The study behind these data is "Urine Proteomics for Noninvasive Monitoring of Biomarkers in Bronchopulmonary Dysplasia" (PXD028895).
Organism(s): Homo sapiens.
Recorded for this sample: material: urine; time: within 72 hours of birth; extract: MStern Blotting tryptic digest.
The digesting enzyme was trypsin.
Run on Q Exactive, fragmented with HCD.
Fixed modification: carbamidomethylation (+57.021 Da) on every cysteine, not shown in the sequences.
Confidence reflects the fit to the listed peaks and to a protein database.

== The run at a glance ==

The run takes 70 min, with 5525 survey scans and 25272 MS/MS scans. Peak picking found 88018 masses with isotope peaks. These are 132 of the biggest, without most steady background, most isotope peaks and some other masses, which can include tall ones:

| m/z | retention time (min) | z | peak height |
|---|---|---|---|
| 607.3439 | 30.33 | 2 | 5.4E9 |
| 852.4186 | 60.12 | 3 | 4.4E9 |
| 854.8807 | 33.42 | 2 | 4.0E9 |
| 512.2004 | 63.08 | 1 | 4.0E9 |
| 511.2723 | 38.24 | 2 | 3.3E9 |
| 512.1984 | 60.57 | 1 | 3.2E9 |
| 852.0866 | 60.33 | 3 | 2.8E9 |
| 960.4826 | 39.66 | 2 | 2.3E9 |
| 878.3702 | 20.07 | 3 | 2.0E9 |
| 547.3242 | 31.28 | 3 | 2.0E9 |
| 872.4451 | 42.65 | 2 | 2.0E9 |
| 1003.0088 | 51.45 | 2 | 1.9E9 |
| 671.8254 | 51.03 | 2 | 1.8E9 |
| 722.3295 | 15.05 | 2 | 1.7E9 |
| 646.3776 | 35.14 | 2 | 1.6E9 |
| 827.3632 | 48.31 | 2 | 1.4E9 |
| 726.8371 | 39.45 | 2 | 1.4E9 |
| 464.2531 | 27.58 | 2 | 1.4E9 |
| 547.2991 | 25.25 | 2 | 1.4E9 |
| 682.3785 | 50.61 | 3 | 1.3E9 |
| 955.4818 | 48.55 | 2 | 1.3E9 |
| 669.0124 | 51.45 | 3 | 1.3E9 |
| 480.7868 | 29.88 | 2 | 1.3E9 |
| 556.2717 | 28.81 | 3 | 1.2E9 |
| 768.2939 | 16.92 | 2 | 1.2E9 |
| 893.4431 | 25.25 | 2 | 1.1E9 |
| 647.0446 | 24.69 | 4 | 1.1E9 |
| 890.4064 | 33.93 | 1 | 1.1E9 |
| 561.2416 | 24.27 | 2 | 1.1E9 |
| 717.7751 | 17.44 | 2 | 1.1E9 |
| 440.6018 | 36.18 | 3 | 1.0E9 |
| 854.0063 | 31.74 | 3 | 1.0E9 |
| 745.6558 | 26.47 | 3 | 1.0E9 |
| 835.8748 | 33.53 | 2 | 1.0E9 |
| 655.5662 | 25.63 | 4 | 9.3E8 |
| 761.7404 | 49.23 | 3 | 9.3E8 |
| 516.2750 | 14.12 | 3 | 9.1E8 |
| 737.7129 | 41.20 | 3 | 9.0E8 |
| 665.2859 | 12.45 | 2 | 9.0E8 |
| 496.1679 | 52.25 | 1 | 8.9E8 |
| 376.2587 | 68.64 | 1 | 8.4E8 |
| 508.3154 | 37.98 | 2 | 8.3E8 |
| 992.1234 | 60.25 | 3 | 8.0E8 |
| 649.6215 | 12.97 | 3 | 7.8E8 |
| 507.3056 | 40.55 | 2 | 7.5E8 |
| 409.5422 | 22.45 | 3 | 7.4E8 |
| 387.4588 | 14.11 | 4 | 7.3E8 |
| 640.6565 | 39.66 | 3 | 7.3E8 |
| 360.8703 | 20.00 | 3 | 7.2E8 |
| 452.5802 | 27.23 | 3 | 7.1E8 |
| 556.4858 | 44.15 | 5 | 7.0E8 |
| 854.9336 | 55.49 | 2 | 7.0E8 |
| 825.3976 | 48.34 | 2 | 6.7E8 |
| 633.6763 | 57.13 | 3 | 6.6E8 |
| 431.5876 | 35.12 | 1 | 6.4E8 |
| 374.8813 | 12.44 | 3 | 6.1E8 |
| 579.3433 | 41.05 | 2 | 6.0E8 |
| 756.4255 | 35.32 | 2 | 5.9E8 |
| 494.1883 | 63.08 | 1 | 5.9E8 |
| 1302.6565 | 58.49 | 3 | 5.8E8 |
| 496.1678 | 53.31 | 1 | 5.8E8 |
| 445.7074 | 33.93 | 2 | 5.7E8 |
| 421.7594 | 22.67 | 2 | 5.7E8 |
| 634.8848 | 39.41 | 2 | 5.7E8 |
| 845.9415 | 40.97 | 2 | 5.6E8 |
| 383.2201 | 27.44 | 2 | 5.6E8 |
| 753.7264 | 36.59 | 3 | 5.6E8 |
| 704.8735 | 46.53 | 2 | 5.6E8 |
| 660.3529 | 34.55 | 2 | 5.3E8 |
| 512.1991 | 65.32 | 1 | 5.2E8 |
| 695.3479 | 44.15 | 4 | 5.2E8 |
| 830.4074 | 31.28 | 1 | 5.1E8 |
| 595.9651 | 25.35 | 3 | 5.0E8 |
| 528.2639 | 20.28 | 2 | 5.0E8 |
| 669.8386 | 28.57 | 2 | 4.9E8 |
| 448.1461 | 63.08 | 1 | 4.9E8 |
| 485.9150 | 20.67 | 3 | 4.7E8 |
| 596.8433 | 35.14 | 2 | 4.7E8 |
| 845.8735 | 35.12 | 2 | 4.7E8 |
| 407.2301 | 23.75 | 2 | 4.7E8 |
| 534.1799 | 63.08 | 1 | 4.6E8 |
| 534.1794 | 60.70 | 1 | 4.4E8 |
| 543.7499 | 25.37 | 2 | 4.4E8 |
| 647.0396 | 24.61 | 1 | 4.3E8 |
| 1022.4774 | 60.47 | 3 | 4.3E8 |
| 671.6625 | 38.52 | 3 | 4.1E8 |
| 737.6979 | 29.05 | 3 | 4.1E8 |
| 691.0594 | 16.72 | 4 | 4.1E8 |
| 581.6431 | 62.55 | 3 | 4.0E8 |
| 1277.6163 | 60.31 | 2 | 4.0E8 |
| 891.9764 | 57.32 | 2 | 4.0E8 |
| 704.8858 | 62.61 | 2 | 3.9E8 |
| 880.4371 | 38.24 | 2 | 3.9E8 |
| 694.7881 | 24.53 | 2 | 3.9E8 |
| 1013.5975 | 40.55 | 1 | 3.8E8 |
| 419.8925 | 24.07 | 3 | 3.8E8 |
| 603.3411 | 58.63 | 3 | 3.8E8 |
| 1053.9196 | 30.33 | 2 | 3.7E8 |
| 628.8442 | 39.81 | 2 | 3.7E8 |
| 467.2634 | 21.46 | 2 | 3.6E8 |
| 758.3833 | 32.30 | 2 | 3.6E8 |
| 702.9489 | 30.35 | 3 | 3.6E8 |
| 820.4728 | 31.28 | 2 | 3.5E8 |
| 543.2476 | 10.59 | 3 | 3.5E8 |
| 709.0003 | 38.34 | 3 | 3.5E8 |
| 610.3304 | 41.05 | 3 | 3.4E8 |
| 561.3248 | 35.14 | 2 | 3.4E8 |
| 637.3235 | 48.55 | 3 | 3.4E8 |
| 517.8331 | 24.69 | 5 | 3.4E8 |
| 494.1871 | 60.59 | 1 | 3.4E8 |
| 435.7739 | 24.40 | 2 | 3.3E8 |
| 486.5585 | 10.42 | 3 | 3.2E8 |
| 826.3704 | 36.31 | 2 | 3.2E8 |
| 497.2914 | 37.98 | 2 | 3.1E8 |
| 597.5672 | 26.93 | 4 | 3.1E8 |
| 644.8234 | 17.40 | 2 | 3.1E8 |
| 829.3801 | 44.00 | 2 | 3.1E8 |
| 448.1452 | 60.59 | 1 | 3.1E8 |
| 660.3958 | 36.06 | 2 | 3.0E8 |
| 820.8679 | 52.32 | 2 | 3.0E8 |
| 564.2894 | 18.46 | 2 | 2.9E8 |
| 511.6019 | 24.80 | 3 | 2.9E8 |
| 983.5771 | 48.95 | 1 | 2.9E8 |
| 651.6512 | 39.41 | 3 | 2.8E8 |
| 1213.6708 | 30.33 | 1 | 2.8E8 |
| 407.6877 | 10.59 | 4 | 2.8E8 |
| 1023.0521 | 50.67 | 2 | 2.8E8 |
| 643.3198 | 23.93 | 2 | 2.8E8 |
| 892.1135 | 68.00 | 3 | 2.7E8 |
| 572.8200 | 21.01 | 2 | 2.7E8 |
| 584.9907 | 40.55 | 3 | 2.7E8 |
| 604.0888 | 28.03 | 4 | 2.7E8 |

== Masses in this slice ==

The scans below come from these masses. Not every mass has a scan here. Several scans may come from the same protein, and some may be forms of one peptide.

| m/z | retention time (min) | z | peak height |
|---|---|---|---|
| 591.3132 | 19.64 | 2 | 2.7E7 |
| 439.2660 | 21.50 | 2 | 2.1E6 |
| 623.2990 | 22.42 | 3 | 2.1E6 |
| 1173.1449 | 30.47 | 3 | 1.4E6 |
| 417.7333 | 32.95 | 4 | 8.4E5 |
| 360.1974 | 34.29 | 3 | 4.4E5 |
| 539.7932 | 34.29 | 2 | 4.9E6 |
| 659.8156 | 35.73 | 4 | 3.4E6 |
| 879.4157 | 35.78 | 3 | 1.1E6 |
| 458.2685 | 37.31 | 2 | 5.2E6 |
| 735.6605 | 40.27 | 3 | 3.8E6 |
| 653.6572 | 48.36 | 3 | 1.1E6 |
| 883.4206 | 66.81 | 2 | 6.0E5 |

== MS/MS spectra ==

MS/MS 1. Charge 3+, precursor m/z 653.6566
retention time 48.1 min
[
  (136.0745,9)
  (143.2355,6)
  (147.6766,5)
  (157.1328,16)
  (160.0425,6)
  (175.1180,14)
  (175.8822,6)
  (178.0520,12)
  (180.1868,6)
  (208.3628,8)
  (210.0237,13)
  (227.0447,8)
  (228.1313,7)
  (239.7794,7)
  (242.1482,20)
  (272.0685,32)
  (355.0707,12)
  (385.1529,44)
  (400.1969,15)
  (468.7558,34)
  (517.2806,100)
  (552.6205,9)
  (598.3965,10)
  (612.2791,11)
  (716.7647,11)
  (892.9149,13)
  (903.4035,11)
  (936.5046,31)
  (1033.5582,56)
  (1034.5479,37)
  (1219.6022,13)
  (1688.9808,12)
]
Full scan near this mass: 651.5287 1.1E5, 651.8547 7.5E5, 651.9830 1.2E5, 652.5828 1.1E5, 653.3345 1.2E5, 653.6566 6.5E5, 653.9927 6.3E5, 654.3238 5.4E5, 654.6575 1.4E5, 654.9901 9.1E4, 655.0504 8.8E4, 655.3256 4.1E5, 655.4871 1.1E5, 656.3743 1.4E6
Top hit: CQ(-17.03)LQVQGEPPEVHWLR 40%
Explained peaks:
175.1180,y1
228.1313,internal-QV
242.1482,internal-LQ
272.0685,b2
385.1529,b3
468.7558,y7++
517.2806,y8++
612.2791,b5
892.9149,b15++
936.5046,y7
1033.5582,y8
1219.6022,y10

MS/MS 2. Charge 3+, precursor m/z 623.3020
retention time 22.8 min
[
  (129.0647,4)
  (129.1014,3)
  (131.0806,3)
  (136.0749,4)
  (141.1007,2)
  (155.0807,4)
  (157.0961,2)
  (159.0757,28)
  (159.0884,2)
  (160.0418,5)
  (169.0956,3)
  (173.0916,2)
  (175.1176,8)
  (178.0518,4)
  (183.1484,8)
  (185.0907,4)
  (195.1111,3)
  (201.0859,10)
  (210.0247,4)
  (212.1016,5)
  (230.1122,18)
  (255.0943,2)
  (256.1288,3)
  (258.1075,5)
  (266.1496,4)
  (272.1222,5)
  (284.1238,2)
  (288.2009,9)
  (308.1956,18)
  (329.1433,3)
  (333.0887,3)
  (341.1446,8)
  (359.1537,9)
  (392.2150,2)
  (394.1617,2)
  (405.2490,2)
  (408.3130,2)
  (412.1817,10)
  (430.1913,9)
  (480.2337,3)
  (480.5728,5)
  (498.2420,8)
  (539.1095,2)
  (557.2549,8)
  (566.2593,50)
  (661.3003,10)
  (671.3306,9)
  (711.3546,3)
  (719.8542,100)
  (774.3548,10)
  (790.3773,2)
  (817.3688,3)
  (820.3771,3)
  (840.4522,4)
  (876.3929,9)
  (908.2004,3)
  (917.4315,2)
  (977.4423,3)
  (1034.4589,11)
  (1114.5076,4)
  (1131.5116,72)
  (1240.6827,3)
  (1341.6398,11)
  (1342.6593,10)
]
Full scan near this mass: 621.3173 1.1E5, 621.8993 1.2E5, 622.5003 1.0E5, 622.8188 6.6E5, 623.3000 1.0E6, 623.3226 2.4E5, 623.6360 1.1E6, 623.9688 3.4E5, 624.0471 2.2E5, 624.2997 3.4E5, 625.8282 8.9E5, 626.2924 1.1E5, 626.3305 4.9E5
Top hit: TGAEAPPLPGTSQYGHER 99%
Explained peaks:
129.0647,internal-GA
131.0806,a2
136.0749,immonium Y
141.1007,internal-AP-CO
155.0807,internal-PG
159.0757,b2
169.0956,internal-AP
173.0916,internal-AE-CO
175.1176,y1
195.1111,internal-PP
201.0859,internal-AE
212.1016,b3-H2O
230.1122,b3
256.1288,internal-PGT
258.1075,internal-GAE
266.1496,internal-APP
272.1222,internal-AEA
308.1956,internal-PPL
329.1433,internal-GAEA
341.1446,b4-H2O
359.1537,b4
405.2490,internal-PPLP
412.1817,b5-H2O
430.1913,b5
480.2337,y4-H2O
498.2420,y4
557.2549,y10-H2O++
566.2593,y10++
661.3003,y5
671.3306,y12++
719.8542,y13++
774.3548,b16-NH3++
876.3929,y7
977.4423,y8
1034.4589,y9
1131.5116,y10
1341.6398,y12

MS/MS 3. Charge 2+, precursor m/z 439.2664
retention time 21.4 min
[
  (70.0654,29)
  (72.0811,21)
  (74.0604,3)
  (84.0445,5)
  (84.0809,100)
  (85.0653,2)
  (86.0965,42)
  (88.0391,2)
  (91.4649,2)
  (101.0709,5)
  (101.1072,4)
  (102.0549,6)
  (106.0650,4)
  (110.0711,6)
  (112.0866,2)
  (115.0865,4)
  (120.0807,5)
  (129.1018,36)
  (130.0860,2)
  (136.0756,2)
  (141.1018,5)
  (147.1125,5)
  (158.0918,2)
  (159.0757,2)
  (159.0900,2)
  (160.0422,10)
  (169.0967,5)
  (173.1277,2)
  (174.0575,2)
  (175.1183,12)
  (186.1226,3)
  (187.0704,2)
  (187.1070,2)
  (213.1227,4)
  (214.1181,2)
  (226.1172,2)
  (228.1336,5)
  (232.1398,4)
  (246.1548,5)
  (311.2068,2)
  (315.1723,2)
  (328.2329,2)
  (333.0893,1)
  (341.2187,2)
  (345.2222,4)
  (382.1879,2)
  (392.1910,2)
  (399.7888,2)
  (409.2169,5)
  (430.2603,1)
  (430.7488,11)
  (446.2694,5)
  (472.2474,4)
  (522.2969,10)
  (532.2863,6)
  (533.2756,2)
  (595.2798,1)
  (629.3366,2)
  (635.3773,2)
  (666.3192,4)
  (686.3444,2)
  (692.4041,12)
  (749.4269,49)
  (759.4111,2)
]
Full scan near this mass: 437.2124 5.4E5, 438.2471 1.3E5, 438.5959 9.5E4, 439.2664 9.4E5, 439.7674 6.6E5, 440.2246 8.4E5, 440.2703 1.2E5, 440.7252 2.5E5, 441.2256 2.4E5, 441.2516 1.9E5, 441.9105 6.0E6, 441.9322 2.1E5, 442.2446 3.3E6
Top hit: KGGILFSR 99%
Explained peaks:
84.0809,immonium K-NH3
86.0965,immonium L/I
101.1072,a1
112.0866,immonium R-NH3
120.0807,immonium F
158.0918,y1-NH3
169.0967,b2-NH3
175.1183,y1
186.1226,b2
226.1172,b3-NH3
228.1336,internal-GGI
341.2187,internal-GGIL
392.1910,y3-NH3
409.2169,y3
430.2603,precursor-H2O++
430.7488,precursor-NH3++
522.2969,y4
635.3773,y5
692.4041,y6
749.4269,y7

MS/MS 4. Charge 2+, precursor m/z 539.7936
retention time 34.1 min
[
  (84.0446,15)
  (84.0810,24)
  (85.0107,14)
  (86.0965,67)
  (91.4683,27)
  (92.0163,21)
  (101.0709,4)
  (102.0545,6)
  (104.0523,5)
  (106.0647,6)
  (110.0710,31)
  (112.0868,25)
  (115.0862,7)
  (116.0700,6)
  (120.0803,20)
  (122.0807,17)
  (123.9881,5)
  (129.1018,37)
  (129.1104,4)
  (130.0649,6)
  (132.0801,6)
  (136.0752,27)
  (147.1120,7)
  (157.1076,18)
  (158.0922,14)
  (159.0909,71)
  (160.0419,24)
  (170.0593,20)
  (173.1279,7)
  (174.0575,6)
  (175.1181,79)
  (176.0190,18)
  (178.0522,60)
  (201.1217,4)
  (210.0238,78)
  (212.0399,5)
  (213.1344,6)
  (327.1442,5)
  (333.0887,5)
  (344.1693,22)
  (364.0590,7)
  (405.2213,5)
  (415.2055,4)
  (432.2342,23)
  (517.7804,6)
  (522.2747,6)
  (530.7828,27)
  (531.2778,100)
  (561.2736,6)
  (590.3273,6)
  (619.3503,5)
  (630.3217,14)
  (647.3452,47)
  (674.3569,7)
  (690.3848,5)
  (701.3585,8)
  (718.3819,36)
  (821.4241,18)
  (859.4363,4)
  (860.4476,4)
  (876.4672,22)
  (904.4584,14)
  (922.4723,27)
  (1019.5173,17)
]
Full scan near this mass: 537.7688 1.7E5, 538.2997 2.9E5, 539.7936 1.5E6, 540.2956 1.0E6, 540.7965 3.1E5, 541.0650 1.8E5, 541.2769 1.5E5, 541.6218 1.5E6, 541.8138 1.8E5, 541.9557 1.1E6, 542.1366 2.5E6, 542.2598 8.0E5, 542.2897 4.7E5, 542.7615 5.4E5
Top hit: RTFLEAWR 99%
Explained peaks:
84.0446,immonium E-H2O
86.0965,immonium L/I
102.0545,immonium E
112.0868,immonium R-NH3
120.0803,immonium F
129.1104,a1
157.1076,y1-H2O
158.0922,y1-NH3
159.0909,immonium W
175.1181,y1
344.1693,y2-NH3
405.2213,b3
415.2055,y3-NH3
432.2342,y3
530.7828,precursor-H2O++
531.2778,precursor-NH3++
561.2736,y4
619.3503,a5
630.3217,b5-NH3
647.3452,b5
674.3569,y5
690.3848,a6
701.3585,b6-NH3
718.3819,b6
821.4241,y6
876.4672,a7
904.4584,b7
922.4723,y7

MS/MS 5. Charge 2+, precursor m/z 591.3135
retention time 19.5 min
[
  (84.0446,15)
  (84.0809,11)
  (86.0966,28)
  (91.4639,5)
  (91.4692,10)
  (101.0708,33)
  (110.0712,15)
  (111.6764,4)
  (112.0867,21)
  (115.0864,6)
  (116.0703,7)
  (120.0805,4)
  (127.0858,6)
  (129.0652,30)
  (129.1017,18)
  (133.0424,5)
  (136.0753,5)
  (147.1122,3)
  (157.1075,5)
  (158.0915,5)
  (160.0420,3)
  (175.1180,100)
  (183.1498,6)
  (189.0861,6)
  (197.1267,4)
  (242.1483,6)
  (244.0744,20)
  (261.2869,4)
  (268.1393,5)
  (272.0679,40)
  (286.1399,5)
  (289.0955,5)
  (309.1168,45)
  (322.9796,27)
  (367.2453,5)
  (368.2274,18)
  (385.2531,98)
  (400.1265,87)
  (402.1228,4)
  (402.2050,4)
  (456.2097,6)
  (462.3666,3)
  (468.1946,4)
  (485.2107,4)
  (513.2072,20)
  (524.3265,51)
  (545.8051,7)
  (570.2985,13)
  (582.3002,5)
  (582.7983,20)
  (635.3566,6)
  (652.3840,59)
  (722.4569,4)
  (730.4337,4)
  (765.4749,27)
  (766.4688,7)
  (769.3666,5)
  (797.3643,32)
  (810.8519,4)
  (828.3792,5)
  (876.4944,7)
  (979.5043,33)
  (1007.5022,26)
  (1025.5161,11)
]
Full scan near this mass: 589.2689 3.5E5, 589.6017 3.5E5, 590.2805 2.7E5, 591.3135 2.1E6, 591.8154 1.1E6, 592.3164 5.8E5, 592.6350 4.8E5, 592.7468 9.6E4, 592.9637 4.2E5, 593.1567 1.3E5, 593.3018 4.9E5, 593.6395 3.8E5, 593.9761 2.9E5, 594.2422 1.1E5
Top hit: (-17.03)-QCQLQRPLR 98%
Explained peaks:
84.0446,a1
86.0966,immonium L/I
101.0708,immonium Q
112.0867,immonium R-NH3
133.0424,immonium C(cam)
157.1075,y1-H2O
158.0915,y1-NH3
175.1180,y1
242.1483,internal-QL
244.0744,a2
272.0679,b2
289.0955,internal-CQ
367.2453,y3-H2O
368.2274,y3-NH3
385.2531,y3
400.1265,b3
485.2107,a4
513.2072,b4
524.3265,y4-NH3
582.3002,precursor-H2O++
582.7983,precursor-NH3++
652.3840,y5-NH3
765.4749,y6-NH3
769.3666,a6
797.3643,b6
979.5043,a8
1007.5022,b8

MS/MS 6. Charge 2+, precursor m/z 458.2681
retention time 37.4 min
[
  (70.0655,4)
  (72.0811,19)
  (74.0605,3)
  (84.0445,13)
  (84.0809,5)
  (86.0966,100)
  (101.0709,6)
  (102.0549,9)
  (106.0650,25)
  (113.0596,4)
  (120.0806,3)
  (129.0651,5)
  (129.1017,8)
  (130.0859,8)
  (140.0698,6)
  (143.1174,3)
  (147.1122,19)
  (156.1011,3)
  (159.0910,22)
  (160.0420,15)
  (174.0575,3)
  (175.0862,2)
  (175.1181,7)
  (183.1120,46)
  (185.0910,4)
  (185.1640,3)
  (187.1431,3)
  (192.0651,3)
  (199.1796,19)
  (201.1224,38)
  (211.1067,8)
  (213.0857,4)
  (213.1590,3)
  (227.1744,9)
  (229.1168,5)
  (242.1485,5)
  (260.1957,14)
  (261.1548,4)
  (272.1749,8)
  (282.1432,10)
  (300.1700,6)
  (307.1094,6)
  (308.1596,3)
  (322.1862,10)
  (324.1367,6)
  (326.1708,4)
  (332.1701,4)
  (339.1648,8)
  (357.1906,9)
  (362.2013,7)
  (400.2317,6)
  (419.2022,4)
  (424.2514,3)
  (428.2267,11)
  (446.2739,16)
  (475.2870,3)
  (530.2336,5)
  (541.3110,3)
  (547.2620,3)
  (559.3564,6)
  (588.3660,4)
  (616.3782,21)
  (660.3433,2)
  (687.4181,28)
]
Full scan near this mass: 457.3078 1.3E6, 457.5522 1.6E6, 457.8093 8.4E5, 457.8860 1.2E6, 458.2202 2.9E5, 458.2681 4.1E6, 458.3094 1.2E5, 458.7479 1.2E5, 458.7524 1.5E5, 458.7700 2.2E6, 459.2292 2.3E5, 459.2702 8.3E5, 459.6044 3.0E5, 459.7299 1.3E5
Top hit: EVAGLWIK 99%
Explained peaks:
72.0811,immonium V
84.0445,immonium E-H2O
84.0809,immonium K-NH3
86.0966,immonium L/I
101.0709,internal-AG-CO
102.0549,a1
129.0651,internal-AG
129.1017,y1-H2O
130.0859,y1-NH3
147.1122,y1
159.0910,immonium W
201.1224,a2
211.1067,b2-H2O
229.1168,b2
242.1485,internal-AGL
260.1957,y2
272.1749,internal-LW-CO
282.1432,b3-H2O
300.1700,internal-LW
339.1648,b4-H2O
357.1906,internal-GLW
428.2267,internal-AGLW
446.2739,y3
559.3564,y4
616.3782,y5
687.4181,y6

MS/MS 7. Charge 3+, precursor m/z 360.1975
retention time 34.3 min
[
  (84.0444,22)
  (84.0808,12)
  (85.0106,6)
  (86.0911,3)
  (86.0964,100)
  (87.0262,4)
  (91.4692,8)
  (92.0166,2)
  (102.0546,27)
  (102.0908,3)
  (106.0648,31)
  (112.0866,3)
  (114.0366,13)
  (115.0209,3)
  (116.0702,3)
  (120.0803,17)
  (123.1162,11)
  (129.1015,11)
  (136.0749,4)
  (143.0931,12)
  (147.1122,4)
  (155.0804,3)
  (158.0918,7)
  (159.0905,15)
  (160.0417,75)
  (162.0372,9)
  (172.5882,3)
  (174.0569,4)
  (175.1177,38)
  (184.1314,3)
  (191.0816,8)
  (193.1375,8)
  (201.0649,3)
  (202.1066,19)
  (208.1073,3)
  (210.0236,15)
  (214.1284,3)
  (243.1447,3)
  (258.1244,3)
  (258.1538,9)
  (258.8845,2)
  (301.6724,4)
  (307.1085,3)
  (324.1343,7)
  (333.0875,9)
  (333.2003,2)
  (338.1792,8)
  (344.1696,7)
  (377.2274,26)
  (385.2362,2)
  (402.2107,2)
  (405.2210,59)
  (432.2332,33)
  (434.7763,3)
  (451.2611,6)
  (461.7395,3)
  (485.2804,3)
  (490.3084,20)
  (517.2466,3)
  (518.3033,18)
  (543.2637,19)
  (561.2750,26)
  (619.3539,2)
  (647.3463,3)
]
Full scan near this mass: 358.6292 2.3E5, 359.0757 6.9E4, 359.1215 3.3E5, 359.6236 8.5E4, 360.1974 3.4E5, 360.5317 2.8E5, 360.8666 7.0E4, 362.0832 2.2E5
The same neutral mass as scan 4, at another charge and at about the same time. The peaks in common include that scan's b3, b5, y1, y3 and y4.
Top hit: RTFLEAWR 98%
Explained peaks:
84.0444,immonium E-H2O
86.0964,immonium L/I
102.0546,immonium E
112.0866,immonium R-NH3
120.0803,immonium F
158.0918,y1-NH3
159.0905,immonium W
172.5882,y2-NH3++
175.1177,y1
208.1073,y3-NH3++
258.1538,b2
344.1696,y2-NH3
377.2274,a3
402.2107,y6-H2O++
405.2210,b3
432.2332,y3
461.7395,y7++
490.3084,a4
518.3033,b4
543.2637,y4-H2O
561.2750,y4
619.3539,a5
647.3463,b5

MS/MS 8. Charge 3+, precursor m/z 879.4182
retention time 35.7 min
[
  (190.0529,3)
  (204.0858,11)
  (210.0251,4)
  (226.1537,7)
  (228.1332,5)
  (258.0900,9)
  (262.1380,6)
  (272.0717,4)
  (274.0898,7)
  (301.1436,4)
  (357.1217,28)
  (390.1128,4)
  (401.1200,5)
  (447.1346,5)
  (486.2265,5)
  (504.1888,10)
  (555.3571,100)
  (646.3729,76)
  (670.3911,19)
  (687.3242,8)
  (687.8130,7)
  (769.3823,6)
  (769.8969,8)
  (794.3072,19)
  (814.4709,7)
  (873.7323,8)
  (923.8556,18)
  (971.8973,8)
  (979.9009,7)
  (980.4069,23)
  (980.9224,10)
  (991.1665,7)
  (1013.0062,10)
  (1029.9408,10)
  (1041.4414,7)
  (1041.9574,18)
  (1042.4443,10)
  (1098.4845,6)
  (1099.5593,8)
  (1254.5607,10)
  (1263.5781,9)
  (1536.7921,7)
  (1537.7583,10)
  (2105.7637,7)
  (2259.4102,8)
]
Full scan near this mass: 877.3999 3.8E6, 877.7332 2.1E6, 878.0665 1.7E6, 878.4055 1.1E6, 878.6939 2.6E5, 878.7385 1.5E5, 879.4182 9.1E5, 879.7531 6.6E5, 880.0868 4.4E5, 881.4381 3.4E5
Top hit: KPSQLSSFSWDNCDEGKDPAVIR 90%
Explained peaks:
226.1537,b2
555.3571,y5
670.3911,y6
687.3242,y12++
873.7323,precursor-NH3+++
1041.4414,b18++
1041.9574,y18++
1098.4845,y19++
1099.5593,y10
1254.5607,y22++
1263.5781,b11

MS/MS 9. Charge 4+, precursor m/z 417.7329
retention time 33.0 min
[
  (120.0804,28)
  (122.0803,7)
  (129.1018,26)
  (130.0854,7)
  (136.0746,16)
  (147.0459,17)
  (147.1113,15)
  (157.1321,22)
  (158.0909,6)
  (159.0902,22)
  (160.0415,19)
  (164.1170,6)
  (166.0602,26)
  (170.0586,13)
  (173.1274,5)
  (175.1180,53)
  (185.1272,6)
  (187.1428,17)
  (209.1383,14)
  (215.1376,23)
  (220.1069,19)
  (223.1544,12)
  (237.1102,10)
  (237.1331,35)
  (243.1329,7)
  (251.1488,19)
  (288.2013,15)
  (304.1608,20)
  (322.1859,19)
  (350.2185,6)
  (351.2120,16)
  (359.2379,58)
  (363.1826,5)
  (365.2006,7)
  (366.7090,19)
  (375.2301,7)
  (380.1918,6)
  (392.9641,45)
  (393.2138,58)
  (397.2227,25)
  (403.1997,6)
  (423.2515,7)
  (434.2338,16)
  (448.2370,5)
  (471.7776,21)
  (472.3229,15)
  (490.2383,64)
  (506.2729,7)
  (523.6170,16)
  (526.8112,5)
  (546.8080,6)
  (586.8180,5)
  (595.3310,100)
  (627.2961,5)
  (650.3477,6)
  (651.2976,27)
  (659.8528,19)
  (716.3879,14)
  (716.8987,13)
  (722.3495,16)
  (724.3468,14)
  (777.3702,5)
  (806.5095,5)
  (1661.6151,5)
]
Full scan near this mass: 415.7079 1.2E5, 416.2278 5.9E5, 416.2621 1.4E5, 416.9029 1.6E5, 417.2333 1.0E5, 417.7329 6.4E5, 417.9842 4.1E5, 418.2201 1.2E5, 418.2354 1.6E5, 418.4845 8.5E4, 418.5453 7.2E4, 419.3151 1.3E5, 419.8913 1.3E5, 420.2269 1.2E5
Top hit: VHLEPVRIPHWER 99%
Explained peaks:
158.0909,y1-NH3
159.0902,immonium W
175.1180,y1
209.1383,a2
237.1102,y3-NH3++
237.1331,b2
304.1608,y2
350.2185,b3
380.1918,internal-HLE
392.9641,y12++++
393.2138,y12++++ M+1
397.2227,y9+++
490.2383,y3
523.6170,y12+++
546.8080,y8++
586.8180,y9-NH3++
595.3310,y9++
627.2961,y4
659.8528,y10++
716.3879,y11++
724.3468,y5

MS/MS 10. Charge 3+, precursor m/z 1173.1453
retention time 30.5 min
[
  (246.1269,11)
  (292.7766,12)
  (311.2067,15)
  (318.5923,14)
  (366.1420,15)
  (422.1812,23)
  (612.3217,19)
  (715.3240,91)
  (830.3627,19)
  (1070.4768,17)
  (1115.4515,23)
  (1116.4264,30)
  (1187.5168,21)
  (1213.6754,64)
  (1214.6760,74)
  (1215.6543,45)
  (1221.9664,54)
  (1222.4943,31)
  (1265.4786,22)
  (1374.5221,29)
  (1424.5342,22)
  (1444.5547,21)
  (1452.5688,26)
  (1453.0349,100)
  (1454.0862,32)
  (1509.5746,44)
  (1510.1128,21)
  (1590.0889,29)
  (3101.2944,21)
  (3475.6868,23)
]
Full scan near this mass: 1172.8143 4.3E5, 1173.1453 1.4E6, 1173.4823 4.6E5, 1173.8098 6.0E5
Top hit: AGPLCLGTGCSPDN(+0.98)GGCEHECVEEVDGHVSCR selected as M+1 45%; alternatively AGPLCLGTGCSPDNGGCEHECVEEVDGHVSCR selected as M+2 45%
Explained peaks (top candidate):
422.1812,y3
612.3217,b6
715.3240,y6
830.3627,y7
1187.5168,y10
1221.9664,y21++
1265.4786,y22++
1424.5342,y25++
1444.5547,y26-NH3++
1453.0349,y26++
1509.5746,y27++

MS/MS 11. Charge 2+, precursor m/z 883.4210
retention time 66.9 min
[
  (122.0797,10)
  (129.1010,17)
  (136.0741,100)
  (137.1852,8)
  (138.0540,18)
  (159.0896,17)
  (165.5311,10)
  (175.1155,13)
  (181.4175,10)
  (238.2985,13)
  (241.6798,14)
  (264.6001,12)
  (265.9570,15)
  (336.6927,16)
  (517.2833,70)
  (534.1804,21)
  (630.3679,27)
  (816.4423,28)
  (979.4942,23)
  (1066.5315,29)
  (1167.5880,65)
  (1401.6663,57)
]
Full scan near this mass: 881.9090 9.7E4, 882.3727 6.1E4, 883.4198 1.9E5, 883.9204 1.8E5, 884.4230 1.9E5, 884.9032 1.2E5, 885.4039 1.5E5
Top hit: GSGYSFTSYWIGWVR 90%
Explained peaks:
136.0741,immonium Y
159.0896,immonium W
175.1155,y1
517.2833,y4
630.3679,y5
816.4423,y6
979.4942,y7
1066.5315,y8
1167.5880,y9
1401.6663,y11

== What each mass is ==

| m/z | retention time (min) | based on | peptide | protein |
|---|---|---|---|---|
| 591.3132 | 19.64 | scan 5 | (-17.03)-QCQLQRPLR | CD248 |
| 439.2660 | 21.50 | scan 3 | KGGILFSR | CD300LG |
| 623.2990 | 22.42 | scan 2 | TGAEAPPLPGTSQYGHER | CD300LG |
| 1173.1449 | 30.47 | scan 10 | AGPLCLGTGCSPDN(+0.98)GGCEHECVEEVDGHVSCR selected as M+1 (uncertain) | CD248 |
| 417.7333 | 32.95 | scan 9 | VHLEPVRIPHWER | CPQ |
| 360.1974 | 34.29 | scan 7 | RTFLEAWR | CD248 |
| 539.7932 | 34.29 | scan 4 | RTFLEAWR | CD248 |
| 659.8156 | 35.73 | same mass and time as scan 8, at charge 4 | KPSQLSSFSWDNCDEGKDPAVIR | GM2A |
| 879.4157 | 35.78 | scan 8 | KPSQLSSFSWDNCDEGKDPAVIR | GM2A |
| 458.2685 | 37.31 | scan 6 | EVAGLWIK | GM2A |
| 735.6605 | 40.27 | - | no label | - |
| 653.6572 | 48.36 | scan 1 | CQ(-17.03)LQVQGEPPEVHWLR (only a guess) | AXL, if the peptide is right |
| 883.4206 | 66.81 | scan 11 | GSGYSFTSYWIGWVR | IGHV5-51 |

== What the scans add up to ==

- Scans 2 and 3: 2 peptides of CMRF35-like molecule 9 (CD300LG, Q6UXG3). These scans cover residues 53-60 and 177-194 of its 332 residues.
- Scans 4, 5, 7 and 10: 3 peptides of Endosialin (CD248, Q9HCU0). These scans cover residues 42-49, 93-101 and 226-257 of its 757 residues.
- Scans 6 and 8: 2 peptides of Ganglioside GM2 activator (GM2A, P17900). These scans cover residues 27-49 and 89-96 of its 193 residues.